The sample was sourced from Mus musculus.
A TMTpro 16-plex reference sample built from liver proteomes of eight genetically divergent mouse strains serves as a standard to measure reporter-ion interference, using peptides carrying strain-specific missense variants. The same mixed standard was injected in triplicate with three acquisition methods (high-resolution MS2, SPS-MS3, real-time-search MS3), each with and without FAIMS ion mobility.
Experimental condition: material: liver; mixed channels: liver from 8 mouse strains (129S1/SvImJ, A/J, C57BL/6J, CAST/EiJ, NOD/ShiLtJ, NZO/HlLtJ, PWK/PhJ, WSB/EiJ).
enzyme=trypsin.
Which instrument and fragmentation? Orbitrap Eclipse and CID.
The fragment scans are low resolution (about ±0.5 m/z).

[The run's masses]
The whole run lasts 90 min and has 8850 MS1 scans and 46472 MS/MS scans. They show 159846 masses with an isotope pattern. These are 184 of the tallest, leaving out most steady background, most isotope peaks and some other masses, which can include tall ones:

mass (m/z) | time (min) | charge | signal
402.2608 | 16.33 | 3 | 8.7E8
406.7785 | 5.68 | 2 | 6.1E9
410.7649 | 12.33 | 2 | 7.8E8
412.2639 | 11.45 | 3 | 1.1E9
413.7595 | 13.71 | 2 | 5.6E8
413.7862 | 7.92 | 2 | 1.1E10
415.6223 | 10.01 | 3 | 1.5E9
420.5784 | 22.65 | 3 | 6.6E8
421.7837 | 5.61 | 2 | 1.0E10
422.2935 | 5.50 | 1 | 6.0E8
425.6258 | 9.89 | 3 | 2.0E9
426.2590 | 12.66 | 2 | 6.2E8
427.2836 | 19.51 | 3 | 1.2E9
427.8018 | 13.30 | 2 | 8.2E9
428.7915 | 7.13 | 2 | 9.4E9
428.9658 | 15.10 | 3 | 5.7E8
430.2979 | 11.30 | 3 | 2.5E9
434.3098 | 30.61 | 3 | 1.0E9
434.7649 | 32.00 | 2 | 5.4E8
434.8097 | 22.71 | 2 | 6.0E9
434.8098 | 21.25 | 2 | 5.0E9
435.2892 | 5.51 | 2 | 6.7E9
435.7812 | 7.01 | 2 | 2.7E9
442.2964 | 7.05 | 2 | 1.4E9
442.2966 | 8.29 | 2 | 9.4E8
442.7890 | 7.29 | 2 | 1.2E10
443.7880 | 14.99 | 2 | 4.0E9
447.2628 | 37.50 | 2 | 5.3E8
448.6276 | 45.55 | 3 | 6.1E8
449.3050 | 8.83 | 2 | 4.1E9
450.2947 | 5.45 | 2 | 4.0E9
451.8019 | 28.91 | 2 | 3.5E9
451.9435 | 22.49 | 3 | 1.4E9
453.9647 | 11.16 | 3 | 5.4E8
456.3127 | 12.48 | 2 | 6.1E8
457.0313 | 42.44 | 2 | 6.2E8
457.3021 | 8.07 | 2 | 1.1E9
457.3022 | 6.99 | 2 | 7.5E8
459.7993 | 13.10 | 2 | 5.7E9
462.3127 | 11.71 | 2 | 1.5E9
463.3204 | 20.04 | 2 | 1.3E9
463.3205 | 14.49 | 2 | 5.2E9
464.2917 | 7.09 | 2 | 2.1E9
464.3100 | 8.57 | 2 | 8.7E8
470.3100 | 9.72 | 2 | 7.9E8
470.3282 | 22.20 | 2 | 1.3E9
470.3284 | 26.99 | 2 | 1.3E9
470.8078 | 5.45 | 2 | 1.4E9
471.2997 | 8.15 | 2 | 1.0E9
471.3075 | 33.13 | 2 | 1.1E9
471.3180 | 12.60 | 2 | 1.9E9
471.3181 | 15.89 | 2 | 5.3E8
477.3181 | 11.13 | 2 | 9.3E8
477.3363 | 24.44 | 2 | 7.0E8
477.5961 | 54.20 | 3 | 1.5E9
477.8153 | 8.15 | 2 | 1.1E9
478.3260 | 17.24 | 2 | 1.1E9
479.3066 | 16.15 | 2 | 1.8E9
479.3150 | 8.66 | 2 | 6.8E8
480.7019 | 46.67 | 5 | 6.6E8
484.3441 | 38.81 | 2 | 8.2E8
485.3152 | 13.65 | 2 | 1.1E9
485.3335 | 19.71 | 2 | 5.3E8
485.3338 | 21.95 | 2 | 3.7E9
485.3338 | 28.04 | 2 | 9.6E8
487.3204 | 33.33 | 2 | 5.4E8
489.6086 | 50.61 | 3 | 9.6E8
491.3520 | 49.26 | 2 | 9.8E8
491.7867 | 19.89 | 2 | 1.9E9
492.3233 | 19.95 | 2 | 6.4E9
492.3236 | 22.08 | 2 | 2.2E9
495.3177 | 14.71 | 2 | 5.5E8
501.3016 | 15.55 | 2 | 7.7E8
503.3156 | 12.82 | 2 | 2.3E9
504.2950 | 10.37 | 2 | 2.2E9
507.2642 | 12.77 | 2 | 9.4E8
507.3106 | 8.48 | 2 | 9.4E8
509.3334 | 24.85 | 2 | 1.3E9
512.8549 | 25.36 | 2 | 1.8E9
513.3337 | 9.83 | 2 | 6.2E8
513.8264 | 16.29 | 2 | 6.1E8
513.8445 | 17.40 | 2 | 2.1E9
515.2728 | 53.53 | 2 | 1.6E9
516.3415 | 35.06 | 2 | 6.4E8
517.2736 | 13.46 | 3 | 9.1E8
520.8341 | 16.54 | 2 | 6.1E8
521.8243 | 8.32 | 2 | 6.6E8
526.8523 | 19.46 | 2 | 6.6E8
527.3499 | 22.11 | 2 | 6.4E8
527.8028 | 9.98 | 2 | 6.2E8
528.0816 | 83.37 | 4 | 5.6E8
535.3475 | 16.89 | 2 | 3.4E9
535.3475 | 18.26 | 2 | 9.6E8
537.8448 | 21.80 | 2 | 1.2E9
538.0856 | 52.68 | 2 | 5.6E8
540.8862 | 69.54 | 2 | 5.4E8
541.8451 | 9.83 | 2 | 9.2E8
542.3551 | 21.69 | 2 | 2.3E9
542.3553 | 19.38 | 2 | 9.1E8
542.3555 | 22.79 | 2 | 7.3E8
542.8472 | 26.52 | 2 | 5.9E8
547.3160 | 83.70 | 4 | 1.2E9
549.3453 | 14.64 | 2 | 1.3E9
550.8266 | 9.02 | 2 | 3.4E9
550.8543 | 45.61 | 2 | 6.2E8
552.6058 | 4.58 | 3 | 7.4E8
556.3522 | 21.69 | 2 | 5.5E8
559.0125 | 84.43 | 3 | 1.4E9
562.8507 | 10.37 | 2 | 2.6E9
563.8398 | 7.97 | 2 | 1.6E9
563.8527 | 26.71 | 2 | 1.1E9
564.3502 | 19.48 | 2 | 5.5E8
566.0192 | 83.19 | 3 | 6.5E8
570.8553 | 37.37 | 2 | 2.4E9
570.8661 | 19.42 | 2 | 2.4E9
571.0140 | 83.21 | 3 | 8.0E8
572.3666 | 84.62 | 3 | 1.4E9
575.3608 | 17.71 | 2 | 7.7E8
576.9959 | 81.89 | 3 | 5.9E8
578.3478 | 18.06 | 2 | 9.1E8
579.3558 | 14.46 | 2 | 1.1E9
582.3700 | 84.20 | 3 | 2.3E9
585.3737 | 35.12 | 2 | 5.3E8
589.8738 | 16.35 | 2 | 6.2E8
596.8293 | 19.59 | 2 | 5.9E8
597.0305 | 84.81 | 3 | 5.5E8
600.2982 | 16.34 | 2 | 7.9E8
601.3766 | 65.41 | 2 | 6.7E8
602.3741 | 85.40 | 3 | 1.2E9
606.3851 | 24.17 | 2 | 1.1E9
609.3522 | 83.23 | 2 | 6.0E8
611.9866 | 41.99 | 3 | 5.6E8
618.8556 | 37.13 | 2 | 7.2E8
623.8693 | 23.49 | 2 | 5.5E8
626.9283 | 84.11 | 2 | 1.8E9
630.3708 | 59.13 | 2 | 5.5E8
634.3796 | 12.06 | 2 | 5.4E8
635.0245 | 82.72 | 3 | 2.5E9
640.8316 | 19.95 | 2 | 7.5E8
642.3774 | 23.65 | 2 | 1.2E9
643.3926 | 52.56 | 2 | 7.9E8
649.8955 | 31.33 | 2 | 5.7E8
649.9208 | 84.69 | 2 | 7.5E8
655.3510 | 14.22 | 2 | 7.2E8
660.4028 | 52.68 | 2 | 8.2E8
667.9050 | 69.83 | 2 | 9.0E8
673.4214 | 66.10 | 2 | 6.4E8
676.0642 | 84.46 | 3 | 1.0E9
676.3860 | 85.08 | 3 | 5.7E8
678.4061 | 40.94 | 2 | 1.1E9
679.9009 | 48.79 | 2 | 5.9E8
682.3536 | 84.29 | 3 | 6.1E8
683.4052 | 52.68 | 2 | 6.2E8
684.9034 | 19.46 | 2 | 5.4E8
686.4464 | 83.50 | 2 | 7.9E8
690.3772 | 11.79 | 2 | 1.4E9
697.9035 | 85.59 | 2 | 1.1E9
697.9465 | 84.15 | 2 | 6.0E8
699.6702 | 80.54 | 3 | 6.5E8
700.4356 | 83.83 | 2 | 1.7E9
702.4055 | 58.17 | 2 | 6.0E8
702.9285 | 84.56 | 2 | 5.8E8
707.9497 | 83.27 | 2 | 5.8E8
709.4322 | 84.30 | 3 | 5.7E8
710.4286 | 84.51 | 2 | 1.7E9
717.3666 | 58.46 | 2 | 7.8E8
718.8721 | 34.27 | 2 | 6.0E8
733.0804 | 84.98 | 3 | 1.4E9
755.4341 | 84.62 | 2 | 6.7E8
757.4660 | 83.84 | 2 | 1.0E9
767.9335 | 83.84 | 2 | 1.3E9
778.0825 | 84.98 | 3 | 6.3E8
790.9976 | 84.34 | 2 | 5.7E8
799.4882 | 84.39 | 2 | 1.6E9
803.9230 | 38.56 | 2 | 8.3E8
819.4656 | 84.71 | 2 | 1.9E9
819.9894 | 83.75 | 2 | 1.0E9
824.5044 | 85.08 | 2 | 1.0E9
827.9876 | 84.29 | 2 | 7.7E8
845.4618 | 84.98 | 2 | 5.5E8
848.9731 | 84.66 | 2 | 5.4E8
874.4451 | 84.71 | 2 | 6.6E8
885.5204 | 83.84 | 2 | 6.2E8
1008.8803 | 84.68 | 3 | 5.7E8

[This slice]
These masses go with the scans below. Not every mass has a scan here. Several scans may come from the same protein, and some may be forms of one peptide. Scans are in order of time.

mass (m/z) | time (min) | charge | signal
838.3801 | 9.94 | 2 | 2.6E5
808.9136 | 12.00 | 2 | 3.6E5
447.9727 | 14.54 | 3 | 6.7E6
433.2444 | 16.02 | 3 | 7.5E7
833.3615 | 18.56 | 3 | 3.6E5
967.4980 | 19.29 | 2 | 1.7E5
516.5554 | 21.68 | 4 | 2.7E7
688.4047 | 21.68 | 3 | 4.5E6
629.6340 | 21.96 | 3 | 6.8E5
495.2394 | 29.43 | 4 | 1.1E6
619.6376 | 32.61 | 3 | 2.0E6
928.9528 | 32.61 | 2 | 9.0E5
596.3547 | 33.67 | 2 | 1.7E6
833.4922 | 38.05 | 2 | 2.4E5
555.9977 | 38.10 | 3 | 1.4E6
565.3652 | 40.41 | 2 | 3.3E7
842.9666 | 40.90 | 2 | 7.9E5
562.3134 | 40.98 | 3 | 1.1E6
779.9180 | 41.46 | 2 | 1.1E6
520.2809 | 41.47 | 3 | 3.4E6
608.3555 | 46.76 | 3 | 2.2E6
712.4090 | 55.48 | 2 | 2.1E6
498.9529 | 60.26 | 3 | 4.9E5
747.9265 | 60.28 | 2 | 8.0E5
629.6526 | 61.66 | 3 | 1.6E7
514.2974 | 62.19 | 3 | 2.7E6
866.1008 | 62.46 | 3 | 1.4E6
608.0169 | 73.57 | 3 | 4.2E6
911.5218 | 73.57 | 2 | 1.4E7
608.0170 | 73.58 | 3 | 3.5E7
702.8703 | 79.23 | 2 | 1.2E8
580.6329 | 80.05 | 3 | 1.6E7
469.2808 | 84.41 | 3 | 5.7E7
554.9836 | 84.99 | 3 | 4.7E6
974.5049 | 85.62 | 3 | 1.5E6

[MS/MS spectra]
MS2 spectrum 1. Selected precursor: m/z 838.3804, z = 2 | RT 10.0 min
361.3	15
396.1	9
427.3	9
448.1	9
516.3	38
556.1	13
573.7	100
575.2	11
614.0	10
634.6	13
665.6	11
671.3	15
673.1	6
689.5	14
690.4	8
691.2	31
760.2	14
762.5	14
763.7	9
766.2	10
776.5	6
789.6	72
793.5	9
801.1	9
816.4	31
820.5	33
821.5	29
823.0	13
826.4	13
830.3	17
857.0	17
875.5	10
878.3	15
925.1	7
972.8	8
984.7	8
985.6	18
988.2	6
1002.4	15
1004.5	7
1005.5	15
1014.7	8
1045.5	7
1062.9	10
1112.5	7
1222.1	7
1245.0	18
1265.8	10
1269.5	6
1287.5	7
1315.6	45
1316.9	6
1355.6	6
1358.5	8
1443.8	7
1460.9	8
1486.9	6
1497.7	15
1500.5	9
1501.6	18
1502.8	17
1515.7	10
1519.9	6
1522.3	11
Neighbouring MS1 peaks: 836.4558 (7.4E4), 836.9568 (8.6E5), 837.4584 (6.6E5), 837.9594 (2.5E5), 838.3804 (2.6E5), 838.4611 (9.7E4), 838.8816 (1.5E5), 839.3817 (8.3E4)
Leading candidate: [Acetyl]-AATEDDRLAGSGEGER, 99%
Protein: Geranylgeranyl transferase type-1 subunit beta (Pggt1b, B2RU91)
Annotation: 573.7: y11^2, 1315.6: b13, 516.3: y10^2, 691.2: y7, 985.6: b9, 1501.6: b15, 1502.8: b15 13C, 830.3: precursor-NH3^2, 361.3: y3, 762.5: y8, 875.5: y9, 801.1: b7, 1112.5: b11-NH3, 673.1: y7-H2O, 1355.6: b14-NH3

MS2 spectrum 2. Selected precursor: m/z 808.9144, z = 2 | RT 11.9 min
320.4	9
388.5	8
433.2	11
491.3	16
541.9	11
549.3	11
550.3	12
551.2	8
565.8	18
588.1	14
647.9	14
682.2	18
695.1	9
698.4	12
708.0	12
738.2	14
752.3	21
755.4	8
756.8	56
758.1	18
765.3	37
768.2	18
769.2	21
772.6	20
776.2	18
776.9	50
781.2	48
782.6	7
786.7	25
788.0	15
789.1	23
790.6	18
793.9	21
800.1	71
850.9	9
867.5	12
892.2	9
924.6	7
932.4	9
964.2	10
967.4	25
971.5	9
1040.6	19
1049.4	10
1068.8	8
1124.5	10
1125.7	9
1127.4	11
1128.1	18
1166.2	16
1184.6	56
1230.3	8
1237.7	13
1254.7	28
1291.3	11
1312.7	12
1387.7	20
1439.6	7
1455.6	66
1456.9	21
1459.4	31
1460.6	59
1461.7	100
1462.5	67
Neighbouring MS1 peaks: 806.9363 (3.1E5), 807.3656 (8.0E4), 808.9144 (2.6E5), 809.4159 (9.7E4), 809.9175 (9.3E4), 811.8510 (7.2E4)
Leading candidate: [TMTpro]-QGYVTNTGETSR, 99%
Protein: a variant or close relative of Complement factor H (Cfh, P06909)
Annotation: 800.1: precursor-H2O^2, 1184.6: y11, 1254.7: b9, 967.4: b6, 752.3: b4, 1237.7: b9-NH3, 433.2: b1, 549.3: y5, 1127.4: y10

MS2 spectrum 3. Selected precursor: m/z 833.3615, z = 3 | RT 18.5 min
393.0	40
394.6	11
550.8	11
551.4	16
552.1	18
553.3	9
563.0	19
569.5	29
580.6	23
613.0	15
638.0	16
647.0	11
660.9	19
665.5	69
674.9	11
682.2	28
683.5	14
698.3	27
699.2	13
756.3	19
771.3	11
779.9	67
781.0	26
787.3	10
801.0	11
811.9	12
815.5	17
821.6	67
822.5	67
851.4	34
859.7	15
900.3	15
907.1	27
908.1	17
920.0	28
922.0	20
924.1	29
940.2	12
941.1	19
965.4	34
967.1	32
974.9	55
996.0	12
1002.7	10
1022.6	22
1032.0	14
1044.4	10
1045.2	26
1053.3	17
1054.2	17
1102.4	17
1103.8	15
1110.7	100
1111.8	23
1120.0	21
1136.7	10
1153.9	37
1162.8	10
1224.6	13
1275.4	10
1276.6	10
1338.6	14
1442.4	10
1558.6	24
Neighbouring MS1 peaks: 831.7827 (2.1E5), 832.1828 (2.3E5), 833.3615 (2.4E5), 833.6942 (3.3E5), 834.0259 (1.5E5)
Leading candidate: [TMTpro]-C[Carbamidomethyl]TVNDQNSDGYC[Carbamidomethyl]QTGTMSR, 99%
Protein: Desmoplakin (Dsp, E9Q557)
Annotation: 665.5: b3, 779.9: b11^2, 974.9: b14^2, 393.0: y3, 1153.9: b18-H2O^2, 967.1: y17^2, 924.1: b13^2, 682.2: y12^2, 698.3: b10^2, 1558.6: b11, 1022.6: b6, 660.9: b9-H2O^2, 551.4: y5, 1338.6: b9, 1136.7: b7, 1275.4: y11, 1162.8: b18^2

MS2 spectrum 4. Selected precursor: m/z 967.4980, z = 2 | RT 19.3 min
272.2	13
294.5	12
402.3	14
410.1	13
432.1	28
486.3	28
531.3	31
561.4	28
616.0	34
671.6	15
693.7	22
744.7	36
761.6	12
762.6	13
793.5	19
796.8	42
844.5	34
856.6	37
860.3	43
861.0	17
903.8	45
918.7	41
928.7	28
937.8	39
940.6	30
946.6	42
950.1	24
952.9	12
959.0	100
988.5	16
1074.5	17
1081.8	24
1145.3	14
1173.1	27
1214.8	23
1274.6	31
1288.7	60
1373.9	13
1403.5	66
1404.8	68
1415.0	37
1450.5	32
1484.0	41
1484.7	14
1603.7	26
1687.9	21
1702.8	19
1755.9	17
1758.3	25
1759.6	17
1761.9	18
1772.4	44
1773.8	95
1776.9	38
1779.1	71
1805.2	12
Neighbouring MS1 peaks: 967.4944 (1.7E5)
Leading candidate: [TMTpro]-QQQEQQVTEENLR, 99%
Protein: Plasmalemma vesicle-associated protein (Plvap, Q91VC4)
Annotation: 959.0: precursor-H2O^2, 1403.5: b9, 860.3: y7, 946.6: b5, 531.3: y4, 1274.6: b8, 561.4: b2, 1074.5: b6, 1759.6: b12, 988.5: y8, 402.3: y3, 1373.9: y11, 761.6: y6

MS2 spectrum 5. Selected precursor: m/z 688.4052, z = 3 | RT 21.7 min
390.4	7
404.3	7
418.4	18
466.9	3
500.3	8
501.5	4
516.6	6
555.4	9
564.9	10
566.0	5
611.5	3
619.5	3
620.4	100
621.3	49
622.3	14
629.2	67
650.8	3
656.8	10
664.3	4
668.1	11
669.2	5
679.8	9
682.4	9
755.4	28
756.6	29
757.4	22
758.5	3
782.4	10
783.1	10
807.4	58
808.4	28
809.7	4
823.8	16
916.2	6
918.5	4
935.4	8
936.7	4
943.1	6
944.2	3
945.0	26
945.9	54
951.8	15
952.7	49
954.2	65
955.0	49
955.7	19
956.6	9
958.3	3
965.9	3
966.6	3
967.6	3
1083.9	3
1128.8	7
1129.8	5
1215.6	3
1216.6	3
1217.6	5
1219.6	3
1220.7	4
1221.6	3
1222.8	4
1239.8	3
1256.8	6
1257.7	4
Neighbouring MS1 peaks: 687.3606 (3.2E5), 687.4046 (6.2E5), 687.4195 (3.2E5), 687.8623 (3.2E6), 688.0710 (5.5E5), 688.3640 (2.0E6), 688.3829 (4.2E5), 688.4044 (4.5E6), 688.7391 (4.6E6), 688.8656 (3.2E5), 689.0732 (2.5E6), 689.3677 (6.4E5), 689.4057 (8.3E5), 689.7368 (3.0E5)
Leading candidate: [TMTpro]-IHHDQPVK[TMTpro]PLDR, 99%
Protein: UDP-glucuronosyltransferase 2A3 (Ugt2a3, Q8BWQ1) (or a close relative)
Annotation: 629.2: y8^2, 807.4: b4, 808.4: b4 13C, 755.4: y10^2, 945.0: b11^2, 418.4: b1, 823.8: y11^2, 782.4: b8^2, 564.9: y7^2, 682.4: precursor-H2O^3, 555.4: b2, 500.3: y4, 935.4: b5, 404.3: b4^2, 1128.8: y7, 390.4: a1, 1256.8: y8, 1129.8: y7 13C, 1257.7: y8 13C, 918.5: b5-NH3, 466.9: y5^2

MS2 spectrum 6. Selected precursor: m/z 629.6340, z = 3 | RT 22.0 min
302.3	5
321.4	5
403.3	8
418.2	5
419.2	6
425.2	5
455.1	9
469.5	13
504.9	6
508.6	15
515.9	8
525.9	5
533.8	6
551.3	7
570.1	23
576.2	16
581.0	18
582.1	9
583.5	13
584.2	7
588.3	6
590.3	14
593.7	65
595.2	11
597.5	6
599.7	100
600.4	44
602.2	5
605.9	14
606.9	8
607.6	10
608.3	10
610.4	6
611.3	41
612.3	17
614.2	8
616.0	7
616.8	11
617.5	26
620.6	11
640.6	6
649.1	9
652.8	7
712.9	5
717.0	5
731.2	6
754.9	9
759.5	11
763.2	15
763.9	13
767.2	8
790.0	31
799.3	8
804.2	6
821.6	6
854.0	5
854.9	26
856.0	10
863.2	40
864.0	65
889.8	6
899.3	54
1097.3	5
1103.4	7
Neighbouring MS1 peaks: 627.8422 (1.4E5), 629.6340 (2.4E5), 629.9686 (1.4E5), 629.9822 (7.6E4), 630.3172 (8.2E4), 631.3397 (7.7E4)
Leading candidate: [TMTpro]-TTEAETEETQTAEAA selected as M+1, 60%
Protein: Large ribosomal subunit protein uL1m (Mrpl1, Q99N96), if the peptide is right
Annotation: 899.3: b14^2, 863.2: b13^2, 790.0: b12-H2O^2, 763.2: b11^2, 590.3: y6, 608.3: a3, 649.1: b9^2, 799.3: b12^2, 533.8: b7^2, 712.9: b10^2

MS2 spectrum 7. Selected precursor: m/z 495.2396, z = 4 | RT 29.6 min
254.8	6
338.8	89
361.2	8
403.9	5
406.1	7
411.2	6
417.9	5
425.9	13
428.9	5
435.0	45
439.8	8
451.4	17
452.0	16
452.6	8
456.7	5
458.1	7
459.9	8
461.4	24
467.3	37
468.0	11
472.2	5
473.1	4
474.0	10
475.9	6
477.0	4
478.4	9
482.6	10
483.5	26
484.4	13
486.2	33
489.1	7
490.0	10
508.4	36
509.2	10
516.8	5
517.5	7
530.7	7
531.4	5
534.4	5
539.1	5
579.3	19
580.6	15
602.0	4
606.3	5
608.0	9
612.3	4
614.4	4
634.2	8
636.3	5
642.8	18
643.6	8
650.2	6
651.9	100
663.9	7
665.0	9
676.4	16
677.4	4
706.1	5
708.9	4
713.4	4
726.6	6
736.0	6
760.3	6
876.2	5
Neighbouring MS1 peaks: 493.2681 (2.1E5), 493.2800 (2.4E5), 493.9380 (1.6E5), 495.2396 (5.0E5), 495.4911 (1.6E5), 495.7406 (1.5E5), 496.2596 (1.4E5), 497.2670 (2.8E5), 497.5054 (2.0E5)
Leading candidate: [TMTpro]-HDREEEDSPAFWR, 98%
Protein: Bis(5'-adenosyl)-triphosphatase (Fhit, O89106)
Annotation: 651.9: b8^2, 338.8: y5^2, 435.0: b8^3, 467.3: b9^3, 508.4: y3, 486.2: b5^2, 579.3: y4, 642.8: b8-H2O^2, 676.4: y5, 509.2: y3 13C, 439.8: y7^2, 361.2: y2, 736.0: b10^2, 713.4: b3, 677.4: y5 13C

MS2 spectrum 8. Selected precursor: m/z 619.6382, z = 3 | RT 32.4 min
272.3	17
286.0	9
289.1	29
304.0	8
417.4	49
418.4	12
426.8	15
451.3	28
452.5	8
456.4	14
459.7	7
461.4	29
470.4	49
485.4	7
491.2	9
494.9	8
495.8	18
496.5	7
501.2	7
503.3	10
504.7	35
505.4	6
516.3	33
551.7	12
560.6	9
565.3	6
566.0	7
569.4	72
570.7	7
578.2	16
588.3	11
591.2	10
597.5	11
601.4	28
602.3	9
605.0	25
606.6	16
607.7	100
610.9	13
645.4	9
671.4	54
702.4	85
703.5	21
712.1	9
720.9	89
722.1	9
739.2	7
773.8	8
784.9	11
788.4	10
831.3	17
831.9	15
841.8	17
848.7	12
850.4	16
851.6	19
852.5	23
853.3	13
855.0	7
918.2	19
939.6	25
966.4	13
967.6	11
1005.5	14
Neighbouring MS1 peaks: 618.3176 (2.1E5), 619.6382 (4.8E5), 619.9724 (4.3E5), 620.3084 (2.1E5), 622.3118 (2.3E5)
Leading candidate: [TMTpro]-EMSSLSSEGEVQNR, 99%
Protein: ATP-binding cassette sub-family C member 3 (Abcc3, B2RX12)
Annotation: 720.9: b11^2, 702.4: y6, 569.4: b8-H2O^2, 671.4: b10^2, 470.4: b6^2, 417.4: y3, 504.7: b7-H2O^2, 516.3: y4, 289.1: y2, 939.6: b6, 852.5: b5, 703.5: y6 13C, 841.8: b13^2, 831.3: y7, 1005.5: y9, 418.4: y3 13C, 784.9: b12^2, 503.3: y9^2, 645.4: y5, 459.7: y8^2, 739.2: b4, 565.3: b2

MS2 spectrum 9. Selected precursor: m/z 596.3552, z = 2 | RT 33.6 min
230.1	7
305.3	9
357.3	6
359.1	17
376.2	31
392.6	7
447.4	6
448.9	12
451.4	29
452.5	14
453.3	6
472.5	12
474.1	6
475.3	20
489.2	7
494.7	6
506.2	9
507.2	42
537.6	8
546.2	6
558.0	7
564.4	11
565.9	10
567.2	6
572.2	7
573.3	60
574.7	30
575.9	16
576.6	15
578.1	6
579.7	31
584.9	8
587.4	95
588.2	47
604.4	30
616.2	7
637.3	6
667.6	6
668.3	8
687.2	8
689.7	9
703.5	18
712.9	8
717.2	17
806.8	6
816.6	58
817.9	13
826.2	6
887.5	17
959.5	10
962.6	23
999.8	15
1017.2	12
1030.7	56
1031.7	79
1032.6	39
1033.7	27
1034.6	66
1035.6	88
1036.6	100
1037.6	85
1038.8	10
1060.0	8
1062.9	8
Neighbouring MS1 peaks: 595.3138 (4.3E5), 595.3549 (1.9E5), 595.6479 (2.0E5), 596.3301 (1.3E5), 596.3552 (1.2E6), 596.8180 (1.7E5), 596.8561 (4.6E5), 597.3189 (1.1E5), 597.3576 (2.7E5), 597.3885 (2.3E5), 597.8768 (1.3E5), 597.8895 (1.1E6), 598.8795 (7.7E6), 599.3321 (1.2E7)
Leading candidate: [TMTpro]-AVEVISNR, 99%
Protein: Ribosomal L1 domain-containing protein 1 (Rsl1d1, Q8BVY0)
Annotation: 587.4: precursor-H2O^2, 816.6: y7 or b5, 376.2: y3 or b1, 604.4: b3, 475.3: b2, 703.5: b4, 717.2: y6, 359.1: y6^2 or y3-NH3, 489.2: y4, 447.4: a2

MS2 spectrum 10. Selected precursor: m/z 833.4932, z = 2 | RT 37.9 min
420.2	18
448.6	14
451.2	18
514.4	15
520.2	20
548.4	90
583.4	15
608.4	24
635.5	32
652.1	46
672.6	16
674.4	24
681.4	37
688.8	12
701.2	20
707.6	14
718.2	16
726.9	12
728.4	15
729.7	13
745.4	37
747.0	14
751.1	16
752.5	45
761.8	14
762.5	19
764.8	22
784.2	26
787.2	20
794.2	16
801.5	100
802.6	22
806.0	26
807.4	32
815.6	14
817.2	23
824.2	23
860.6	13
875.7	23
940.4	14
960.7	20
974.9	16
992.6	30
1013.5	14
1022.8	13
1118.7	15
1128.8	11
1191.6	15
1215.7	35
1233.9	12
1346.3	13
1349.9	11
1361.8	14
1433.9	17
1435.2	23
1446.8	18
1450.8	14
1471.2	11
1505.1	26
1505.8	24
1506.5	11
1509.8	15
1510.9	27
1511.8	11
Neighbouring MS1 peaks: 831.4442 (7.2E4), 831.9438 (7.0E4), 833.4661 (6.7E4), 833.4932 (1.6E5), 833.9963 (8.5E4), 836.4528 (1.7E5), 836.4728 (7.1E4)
Leading candidate: [TMTpro]-GAGAIAGASASPK[TMTpro], 99%
Protein: Desmoplakin (Dsp, E9Q557)
Annotation: 548.4: y2, 745.4: b6, 1215.7: b12, 635.5: y3, 992.6: y8, 674.4: b5, 960.7: b9, 451.2: y1, 1118.7: b11, 1233.9: y11

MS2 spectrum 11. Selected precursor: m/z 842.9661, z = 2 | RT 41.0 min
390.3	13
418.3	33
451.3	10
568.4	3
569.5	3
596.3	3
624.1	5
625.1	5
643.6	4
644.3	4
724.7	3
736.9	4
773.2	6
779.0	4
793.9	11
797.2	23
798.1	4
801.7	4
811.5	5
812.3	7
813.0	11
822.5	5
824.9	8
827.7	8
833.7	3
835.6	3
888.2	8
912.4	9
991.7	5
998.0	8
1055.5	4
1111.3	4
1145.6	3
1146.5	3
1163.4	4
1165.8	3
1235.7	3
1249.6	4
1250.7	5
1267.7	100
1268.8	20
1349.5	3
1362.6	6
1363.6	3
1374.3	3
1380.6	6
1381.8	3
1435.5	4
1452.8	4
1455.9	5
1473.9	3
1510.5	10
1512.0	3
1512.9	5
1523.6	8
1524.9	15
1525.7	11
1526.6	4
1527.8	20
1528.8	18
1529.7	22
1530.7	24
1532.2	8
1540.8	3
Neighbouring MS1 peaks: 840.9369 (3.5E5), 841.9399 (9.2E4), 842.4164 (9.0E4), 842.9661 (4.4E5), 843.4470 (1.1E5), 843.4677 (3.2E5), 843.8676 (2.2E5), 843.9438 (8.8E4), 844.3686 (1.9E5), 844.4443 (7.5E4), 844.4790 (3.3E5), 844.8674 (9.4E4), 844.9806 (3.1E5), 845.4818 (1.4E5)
Leading candidate: [TMTpro]-LPEEDSSTAK[TMTpro], 99%
Protein: Molybdenum cofactor biosynthesis protein 1 (Mocs1, Q5RKZ7)
Annotation: 1267.7: y9, 418.3: b1, 797.2: y5, 1268.8: y9 13C, 390.3: a1, 451.3: y1, 912.4: y6, 888.2: b5, 773.2: b4, 1249.6: y9-H2O, 1163.4: b8, 644.3: b3, 798.1: y5 13C, 1145.6: b8-H2O

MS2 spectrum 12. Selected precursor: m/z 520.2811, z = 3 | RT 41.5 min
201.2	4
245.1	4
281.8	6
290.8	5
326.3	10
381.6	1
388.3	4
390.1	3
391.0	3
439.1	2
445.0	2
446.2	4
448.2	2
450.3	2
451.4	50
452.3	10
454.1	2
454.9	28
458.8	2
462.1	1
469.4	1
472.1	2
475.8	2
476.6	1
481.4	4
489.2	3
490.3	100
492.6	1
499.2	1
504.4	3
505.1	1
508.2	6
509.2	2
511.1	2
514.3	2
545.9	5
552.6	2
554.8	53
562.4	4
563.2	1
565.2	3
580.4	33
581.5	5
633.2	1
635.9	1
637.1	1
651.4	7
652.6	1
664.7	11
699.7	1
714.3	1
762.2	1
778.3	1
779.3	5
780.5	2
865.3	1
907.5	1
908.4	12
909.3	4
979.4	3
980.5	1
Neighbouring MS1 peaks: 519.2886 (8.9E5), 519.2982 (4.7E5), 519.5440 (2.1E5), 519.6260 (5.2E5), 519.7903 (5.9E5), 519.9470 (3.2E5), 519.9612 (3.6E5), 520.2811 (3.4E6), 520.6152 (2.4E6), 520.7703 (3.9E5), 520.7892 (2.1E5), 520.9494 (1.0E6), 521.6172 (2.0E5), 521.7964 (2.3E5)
Leading candidate: [TMTpro]-MEVDEAEK[TMTpro], 99%
Protein: 26S proteasome non-ATPase regulatory subunit 1 (Psmd1, Q3TXS7)
Annotation: 490.3: b6^2, 554.8: b7^2, 451.4: y1, 580.4: y2, 454.9: b5^2, 908.4: b5, 326.3: y3^2, 452.3: y1 13C, 651.4: y3, 779.3: b4, 581.5: y2 13C, 290.8: y2^2, 545.9: b7-H2O^2, 481.4: b6-H2O^2, 909.3: b5 13C, 979.4: b6, 390.1: b4^2, 565.2: b2, 448.2: y5^2, 980.5: b6 13C

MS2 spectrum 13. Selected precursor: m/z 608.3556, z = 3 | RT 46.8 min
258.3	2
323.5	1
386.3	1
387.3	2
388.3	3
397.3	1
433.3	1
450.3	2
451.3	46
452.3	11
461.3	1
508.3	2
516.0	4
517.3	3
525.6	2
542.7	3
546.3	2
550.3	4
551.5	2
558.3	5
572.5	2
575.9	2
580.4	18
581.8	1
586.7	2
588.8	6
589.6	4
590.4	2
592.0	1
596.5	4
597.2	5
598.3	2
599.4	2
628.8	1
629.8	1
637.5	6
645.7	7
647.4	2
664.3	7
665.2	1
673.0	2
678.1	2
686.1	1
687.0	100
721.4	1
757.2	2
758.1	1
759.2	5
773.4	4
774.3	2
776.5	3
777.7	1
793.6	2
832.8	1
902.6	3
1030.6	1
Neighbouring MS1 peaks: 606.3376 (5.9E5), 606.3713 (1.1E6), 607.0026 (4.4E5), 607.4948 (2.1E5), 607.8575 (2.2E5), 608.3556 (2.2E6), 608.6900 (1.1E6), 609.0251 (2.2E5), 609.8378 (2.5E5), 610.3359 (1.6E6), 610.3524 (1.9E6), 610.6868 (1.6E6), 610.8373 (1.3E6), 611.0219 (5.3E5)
Leading candidate: [TMTpro]-QLVQEQENVK[TMTpro], 99%
Protein: Desmoplakin (Dsp, E9Q557)
Annotation: 687.0: b9^2, 451.3: y1, 580.4: b7^2, 452.3: y1 13C, 664.3: y3, 637.5: b8^2, 550.3: y2, 516.0: b6^2, 773.4: b4, 902.6: b5, 647.4: y3-NH3, 546.3: b2, 551.5: y2 13C, 774.3: b4 13C, 665.2: y3 13C

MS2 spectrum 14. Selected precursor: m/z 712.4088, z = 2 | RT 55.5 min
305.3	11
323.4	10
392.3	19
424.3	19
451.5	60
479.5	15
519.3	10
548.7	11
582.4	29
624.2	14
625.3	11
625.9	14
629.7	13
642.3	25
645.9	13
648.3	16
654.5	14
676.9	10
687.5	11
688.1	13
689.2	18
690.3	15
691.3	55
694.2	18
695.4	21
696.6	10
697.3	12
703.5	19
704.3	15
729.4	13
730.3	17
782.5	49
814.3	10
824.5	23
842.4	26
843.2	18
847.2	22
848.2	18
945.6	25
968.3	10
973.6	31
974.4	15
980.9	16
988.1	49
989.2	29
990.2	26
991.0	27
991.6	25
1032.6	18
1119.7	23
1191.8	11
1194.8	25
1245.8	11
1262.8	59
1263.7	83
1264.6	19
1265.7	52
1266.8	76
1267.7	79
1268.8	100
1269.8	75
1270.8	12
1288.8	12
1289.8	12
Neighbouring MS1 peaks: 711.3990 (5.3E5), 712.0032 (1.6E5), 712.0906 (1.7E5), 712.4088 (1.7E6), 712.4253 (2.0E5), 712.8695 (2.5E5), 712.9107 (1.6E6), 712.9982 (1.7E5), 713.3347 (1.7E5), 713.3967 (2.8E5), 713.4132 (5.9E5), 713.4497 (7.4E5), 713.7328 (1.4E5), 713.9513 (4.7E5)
Leading candidate: [TMTpro]-SSYSLMK[TMTpro], 99%
Protein: Macrophage mannose receptor 1 (Mrc1, Q61830)
Annotation: 451.5: y1, 782.5: y4, 973.6: b6, 582.4: y2, 842.4: b5, 945.6: y5, 642.3: b3, 824.5: b5-H2O, 695.4: y3, 392.3: b1, 703.5: precursor-H2O^2, 1032.6: y6, 974.4: b6 13C, 479.5: b2, 729.4: b4

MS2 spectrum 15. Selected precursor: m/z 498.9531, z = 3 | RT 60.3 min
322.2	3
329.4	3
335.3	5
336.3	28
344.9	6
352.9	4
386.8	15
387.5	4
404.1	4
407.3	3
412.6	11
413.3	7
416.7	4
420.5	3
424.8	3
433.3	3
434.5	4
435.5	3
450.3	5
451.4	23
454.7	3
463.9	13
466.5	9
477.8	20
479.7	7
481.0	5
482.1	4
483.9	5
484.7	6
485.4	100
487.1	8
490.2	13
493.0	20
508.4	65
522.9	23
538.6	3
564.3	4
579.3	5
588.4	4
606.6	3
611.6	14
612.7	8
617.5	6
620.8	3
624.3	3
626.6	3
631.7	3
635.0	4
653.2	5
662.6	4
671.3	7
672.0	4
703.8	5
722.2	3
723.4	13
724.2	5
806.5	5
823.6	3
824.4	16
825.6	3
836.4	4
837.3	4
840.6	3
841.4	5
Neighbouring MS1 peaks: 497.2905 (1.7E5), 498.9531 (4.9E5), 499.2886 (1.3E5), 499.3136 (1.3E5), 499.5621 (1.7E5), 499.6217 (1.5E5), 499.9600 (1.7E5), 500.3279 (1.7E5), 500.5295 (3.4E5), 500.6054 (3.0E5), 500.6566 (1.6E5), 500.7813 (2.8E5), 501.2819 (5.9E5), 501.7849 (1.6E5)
Leading candidate: [TMTpro]-DGFVTYGK[TMTpro], 99%
Protein: Macrophage mannose receptor 1 (Mrc1, Q61830)
Annotation: 485.4: b6-H2O^2, 508.4: y2, 336.3: y3^2, 522.9: b7^2, 451.4: y1, 493.0: precursor-H2O^3, 824.4: b5, 386.8: y4^2, 723.4: b4, 490.2: y2-H2O, 412.6: b5^2, 671.3: y3, 724.2: b4 13C, 825.6: b5 13C, 624.3: b3

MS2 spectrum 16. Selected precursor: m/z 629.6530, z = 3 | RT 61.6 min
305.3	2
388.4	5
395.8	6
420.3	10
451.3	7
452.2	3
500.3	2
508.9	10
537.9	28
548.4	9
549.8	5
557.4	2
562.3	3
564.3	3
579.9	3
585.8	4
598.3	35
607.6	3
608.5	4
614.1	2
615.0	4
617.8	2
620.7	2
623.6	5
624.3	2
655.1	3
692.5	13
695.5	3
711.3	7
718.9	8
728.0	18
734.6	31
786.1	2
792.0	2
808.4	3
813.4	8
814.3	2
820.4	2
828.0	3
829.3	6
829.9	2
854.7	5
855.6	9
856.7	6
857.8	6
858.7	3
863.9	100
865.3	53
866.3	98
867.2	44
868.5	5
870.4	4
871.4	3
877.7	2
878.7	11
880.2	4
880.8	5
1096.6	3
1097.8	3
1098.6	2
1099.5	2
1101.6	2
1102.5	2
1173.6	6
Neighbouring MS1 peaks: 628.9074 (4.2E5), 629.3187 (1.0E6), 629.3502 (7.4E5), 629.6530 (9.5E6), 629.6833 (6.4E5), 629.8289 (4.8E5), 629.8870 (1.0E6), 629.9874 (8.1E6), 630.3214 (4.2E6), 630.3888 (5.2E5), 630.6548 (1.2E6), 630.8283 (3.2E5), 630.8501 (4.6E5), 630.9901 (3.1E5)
Leading candidate: [TMTpro]-DYTEMNDLQK[TMTpro] plus a sodium ion in place of a proton (+21.982 Da), site not determined, 40%
Protein: Glutathione peroxidase 1 (Gpx1, P11352), if the peptide is right
Annotation: 598.3: b7^2, 734.6: y9^2, 537.9: y6^2, 692.5: y3, 420.3: b1, 813.4: b4, 718.9: b9^2, 451.3: y1, 814.3: b4 13C

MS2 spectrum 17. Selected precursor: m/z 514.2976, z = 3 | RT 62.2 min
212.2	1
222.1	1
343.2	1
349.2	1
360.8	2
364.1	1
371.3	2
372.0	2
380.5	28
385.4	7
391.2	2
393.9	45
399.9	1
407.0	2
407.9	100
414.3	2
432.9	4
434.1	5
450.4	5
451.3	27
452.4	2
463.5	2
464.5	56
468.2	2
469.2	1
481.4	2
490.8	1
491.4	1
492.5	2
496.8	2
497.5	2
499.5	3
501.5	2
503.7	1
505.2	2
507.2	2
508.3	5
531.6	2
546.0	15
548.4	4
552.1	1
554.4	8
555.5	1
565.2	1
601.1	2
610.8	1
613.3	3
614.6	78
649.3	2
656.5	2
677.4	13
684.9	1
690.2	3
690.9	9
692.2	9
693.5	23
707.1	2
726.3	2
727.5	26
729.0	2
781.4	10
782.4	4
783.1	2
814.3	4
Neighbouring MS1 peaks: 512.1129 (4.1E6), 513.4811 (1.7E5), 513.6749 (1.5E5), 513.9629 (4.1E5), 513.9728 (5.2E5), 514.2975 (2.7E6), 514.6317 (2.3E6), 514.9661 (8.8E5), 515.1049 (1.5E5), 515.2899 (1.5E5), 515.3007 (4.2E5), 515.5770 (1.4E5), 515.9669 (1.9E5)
Leading candidate: [TMTpro]-EGWHLYK[TMTpro], 99%
Protein: Macrophage mannose receptor 1 (Mrc1, Q61830)
Annotation: 407.9: b4^2, 614.6: y2, 464.5: b5^2, 451.3: y1, 727.5: y3, 546.0: b6^2, 677.4: b3, 554.4: y6^2, 432.9: y4^2, 814.3: b4, 452.4: y1 13C

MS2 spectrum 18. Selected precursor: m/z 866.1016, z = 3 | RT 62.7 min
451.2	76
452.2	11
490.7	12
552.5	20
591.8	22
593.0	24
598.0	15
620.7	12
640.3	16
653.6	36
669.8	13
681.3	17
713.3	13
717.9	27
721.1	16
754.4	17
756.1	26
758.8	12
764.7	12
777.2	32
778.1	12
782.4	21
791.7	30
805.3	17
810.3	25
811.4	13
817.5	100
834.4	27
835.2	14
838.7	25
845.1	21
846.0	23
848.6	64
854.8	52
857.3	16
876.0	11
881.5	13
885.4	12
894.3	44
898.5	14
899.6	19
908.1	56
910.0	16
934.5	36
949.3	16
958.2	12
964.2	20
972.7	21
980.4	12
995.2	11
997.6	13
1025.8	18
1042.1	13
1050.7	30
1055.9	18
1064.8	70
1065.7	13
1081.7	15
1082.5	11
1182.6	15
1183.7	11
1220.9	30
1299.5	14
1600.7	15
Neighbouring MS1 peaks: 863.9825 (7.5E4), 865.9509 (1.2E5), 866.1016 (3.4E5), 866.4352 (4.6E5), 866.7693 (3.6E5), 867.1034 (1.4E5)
Leading candidate: [TMTpro]-SENGLEFTSSGS[Formyl]ANTETTK[TMTpro], 65%; alternatively [TMTpro]-SENGLEFTS[Formyl]SGSANTETTK[TMTpro], 10%; alternatively [TMTpro]-SENGLEFTSS[Formyl]GSANTETTK[TMTpro], 5%
The site of the modification is ambiguous.
Protein: Non-selective voltage-gated ion channel VDAC1 (Vdac1, Q60932)
Annotation, assuming the first: 451.2: y1, 1064.8: b18-H2O^2, 848.6: b14-H2O^2, 908.1: b15^2, 653.6: y3, 934.5: b6, 782.4: y4, 972.7: b16^2 or y16-H2O^2, 552.5: y2, 805.3: b5, 857.3: b14^2, 1182.6: b8, 1081.7: b7, 997.6: y6, 669.8: b10-H2O^2, 980.4: y6-NH3, 758.8: y12^2, 620.7: y9^2, 452.2: y1 13C

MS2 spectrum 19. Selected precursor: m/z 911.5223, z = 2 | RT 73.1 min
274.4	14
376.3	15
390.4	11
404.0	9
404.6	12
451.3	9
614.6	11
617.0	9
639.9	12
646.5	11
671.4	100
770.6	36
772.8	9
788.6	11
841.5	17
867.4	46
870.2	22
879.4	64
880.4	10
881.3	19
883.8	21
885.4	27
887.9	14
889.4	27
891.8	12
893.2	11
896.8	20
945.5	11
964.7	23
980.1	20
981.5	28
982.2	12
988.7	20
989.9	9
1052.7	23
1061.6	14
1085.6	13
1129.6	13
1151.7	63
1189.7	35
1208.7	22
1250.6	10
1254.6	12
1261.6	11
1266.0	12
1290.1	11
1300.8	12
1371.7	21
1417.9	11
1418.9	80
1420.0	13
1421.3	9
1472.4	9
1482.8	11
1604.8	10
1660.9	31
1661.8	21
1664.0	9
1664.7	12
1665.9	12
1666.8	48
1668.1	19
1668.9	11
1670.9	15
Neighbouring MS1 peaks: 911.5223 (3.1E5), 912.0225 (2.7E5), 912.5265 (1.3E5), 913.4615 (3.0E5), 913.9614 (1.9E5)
Leading candidate: [TMTpro]-VTQSNFAVGYK[TMTpro], 99%
Protein: Non-selective voltage-gated ion channel VDAC1 (Vdac1, Q60932)
Annotation: 671.4: y3, 1418.9: y10, 1151.7: b8, 770.6: y4, 1189.7: y8, 981.5: b6, 1052.7: b7, 1208.7: b9, 1371.7: b10, 988.7: y6, 841.5: y5, 376.3: a1, 1420.0: y10 13C, 614.6: y2, 451.3: y1

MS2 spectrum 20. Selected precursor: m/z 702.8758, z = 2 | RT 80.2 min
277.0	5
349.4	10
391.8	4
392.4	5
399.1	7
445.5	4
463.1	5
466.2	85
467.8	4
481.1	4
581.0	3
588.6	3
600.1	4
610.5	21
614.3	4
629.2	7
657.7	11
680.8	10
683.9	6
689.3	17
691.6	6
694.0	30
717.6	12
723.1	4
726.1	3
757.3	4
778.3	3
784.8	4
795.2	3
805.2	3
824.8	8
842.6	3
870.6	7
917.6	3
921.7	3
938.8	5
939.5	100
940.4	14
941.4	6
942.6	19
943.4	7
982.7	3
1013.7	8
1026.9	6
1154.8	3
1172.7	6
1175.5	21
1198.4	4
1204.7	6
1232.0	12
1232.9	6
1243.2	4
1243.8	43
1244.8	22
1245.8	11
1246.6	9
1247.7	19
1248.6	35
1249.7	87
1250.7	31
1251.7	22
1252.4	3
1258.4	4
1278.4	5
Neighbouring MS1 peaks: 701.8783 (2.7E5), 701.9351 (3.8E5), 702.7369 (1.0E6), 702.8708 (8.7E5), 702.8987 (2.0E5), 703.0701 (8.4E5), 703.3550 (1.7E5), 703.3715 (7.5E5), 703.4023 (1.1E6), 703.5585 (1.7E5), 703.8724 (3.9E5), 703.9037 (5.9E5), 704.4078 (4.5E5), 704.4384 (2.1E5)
Leading candidate: [TMTpro]-SAFLTDSFGR, 99%
Protein: Molybdenum cofactor biosynthesis protein 1 (Mocs1, Q5RKZ7)
Annotation: 939.5: b6, 466.2: y4, 694.0: precursor-H2O^2, 610.5: b3, 942.6: y8, 940.4: b6 13C, 824.8: b5, 1013.7: y9, 943.4: y8 13C, 392.4: b1, 445.5: b2-H2O, 921.7: b6-H2O

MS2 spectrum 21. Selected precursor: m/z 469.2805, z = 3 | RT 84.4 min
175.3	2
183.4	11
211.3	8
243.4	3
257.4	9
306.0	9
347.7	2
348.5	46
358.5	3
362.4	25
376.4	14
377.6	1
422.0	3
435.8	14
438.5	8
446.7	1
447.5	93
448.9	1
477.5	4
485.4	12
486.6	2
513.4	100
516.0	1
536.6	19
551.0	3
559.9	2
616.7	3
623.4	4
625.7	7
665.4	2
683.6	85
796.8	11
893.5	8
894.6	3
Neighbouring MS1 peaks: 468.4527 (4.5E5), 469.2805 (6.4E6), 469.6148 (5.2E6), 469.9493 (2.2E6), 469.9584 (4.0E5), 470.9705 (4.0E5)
Leading candidate: [TMTpro]-AHPLFTFLR, 99%
Protein: Glutathione peroxidase 1 (Gpx1, P11352)
Annotation: 513.4: b2, 447.5: y7^2, 683.6: y5, 348.5: a1, 362.4: b4^2, 536.6: y4, 376.4: b1, 435.8: b5^2, 485.4: a2, 796.8: y6, 306.0: b3^2, 257.4: b2^2, 893.5: y7, 438.5: y7-H2O^2, 477.5: b6-H2O^2, 551.0: b7-H2O^2, 894.6: y7 13C, 616.7: b8^2, 559.9: b7^2, 175.3: y1, 377.6: b1 13C

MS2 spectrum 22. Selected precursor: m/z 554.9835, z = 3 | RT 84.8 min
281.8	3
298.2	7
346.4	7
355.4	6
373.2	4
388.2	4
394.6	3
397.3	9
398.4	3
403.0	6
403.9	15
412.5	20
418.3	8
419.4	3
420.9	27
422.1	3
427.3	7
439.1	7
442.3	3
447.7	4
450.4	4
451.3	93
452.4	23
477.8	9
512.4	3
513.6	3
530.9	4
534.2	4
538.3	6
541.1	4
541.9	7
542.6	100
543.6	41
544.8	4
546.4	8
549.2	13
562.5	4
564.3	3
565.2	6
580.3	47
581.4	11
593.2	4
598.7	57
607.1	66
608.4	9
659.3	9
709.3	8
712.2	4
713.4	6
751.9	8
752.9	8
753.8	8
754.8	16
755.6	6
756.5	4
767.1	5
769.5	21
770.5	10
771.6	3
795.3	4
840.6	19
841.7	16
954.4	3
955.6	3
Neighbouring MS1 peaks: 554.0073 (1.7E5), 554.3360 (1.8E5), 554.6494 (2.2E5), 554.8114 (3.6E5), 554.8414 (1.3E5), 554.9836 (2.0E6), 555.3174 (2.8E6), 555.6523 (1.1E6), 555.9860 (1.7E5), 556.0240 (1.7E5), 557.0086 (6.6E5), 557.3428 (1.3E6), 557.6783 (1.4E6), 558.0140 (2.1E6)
Leading candidate: [TMTpro]-IFGFANEEK[TMTpro], 99%
Protein: Macrophage mannose receptor 1 (Mrc1, Q61830)
Annotation: 542.6: b7^2, 451.3: y1, 607.1: b8^2, 580.3: y2, 420.9: b5^2, 452.4: y1 13C, 769.5: b4, 412.5: y4^2, 840.6: b5, 549.2: precursor-H2O^3, 581.4: y2 13C, 770.5: b4 13C, 477.8: b6^2, 709.3: y3, 418.3: b1, 447.7: y5^2

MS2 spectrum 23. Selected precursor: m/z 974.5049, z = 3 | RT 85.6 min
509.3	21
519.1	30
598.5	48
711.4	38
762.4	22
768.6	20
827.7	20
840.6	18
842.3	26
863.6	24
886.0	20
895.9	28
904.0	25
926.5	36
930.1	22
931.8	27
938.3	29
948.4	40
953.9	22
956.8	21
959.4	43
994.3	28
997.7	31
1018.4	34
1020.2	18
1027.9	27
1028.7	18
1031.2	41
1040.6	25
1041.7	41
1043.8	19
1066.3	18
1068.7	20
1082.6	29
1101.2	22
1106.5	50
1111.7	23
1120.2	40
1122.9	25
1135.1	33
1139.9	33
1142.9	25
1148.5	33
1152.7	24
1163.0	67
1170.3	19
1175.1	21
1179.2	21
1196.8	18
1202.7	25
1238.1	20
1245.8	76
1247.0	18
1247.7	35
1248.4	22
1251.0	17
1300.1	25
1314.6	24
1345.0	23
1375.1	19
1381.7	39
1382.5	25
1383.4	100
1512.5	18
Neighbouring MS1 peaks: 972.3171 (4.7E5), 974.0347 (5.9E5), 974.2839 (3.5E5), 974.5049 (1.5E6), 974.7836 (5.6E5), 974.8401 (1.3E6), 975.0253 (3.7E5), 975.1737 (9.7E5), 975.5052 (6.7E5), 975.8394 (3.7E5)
Leading candidate: [TMTpro]-VDLNSNGFIC[Carbamidomethyl]DYELHELFK[TMTpro], 40%
Protein: Plastin-3 (Pls3, Q99K51), if the peptide is right
Annotation: 1163.0: b17^2, 1106.5: b16^2, 598.5: y2, 959.4: y12^2, 1041.7: b15^2, 711.4: y3, 519.1: b2, 1382.5: y8, 886.0: y11^2, 840.6: y4

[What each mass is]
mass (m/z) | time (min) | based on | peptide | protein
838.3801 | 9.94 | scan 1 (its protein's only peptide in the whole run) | [Acetyl]-AATEDDRLAGSGEGER | Pggt1b (rests on one peptide)
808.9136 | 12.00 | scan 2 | [TMTpro]-QGYVTNTGETSR | a variant or close relative of Cfh
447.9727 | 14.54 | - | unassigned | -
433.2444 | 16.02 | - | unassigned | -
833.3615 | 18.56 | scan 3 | [TMTpro]-C[Carbamidomethyl]TVNDQNSDGYC[Carbamidomethyl]QTGTMSR | Dsp
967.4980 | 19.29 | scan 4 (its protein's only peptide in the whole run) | [TMTpro]-QQQEQQVTEENLR | Plvap (rests on one peptide)
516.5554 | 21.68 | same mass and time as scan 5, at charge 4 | [TMTpro]-IHHDQPVK[TMTpro]PLDR | Ugt2a3 (or a close relative)
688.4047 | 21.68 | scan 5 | [TMTpro]-IHHDQPVK[TMTpro]PLDR | Ugt2a3 (or a close relative)
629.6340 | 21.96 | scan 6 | [TMTpro]-TTEAETEETQTAEAA selected as M+1 (uncertain) | Mrpl1, if the peptide is right
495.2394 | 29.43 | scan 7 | [TMTpro]-HDREEEDSPAFWR | Fhit
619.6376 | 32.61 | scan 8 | [TMTpro]-EMSSLSSEGEVQNR | Abcc3
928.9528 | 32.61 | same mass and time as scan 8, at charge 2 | [TMTpro]-EMSSLSSEGEVQNR | Abcc3
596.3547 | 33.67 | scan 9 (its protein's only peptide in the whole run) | [TMTpro]-AVEVISNR | Rsl1d1 (rests on one peptide)
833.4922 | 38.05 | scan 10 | [TMTpro]-GAGAIAGASASPK[TMTpro] | Dsp
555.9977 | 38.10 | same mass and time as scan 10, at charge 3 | [TMTpro]-GAGAIAGASASPK[TMTpro] | Dsp
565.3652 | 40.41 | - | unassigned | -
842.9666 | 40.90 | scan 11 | [TMTpro]-LPEEDSSTAK[TMTpro] | Mocs1
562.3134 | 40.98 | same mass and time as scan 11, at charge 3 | [TMTpro]-LPEEDSSTAK[TMTpro] | Mocs1
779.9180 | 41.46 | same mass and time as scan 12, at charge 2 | [TMTpro]-MEVDEAEK[TMTpro] | Psmd1
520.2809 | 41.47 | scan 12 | [TMTpro]-MEVDEAEK[TMTpro] | Psmd1
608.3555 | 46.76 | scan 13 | [TMTpro]-QLVQEQENVK[TMTpro] | Dsp
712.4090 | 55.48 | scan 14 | [TMTpro]-SSYSLMK[TMTpro] | Mrc1
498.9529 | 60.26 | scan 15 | [TMTpro]-DGFVTYGK[TMTpro] | Mrc1
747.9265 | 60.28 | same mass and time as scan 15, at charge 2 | [TMTpro]-DGFVTYGK[TMTpro] | Mrc1
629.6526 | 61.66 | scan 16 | [TMTpro]-DYTEMNDLQK[TMTpro] and a sodium ion in place of a proton (+21.982 Da), position not fixed by the fragments (only a guess) | Gpx1, if the peptide is right
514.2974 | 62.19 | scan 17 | [TMTpro]-EGWHLYK[TMTpro] | Mrc1
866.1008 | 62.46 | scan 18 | [TMTpro]-SENGLEFTSSGS[Formyl]ANTETTK[TMTpro] (site uncertain) | Vdac1
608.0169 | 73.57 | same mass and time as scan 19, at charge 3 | [TMTpro]-VTQSNFAVGYK[TMTpro] | Vdac1
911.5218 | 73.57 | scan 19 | [TMTpro]-VTQSNFAVGYK[TMTpro] | Vdac1
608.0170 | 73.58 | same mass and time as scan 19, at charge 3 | [TMTpro]-VTQSNFAVGYK[TMTpro] | Vdac1
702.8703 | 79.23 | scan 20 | [TMTpro]-SAFLTDSFGR | Mocs1
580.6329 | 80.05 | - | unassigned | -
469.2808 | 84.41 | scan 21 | [TMTpro]-AHPLFTFLR | Gpx1
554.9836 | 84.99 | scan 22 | [TMTpro]-IFGFANEEK[TMTpro] | Mrc1
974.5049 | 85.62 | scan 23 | [TMTpro]-VDLNSNGFIC[Carbamidomethyl]DYELHELFK[TMTpro] (only a guess) | Pls3, if the peptide is right

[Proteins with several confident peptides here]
- Scans 3, 10 and 13: 3 peptides of Desmoplakin (Dsp, E9Q557). These scans cover residues 58-76, 1679-1688 and 2026-2038 of its 2883 residues.
- Scans 11 and 20: 2 peptides of Molybdenum cofactor biosynthesis protein 1 (Mocs1, Q5RKZ7). These scans cover residues 58-67 and 281-290 of its 636 residues.
- Scans 14, 15, 17 and 22: 4 peptides of Macrophage mannose receptor 1 (Mrc1, Q61830). These scans cover residues 946-952, 958-966 and 1096-1110 of its 1456 residues.
- Scans 18 and 19: 2 peptides of Non-selective voltage-gated ion channel VDAC1 (Vdac1, Q60932). These scans cover residues 48-66 and 177-187 of its 296 residues.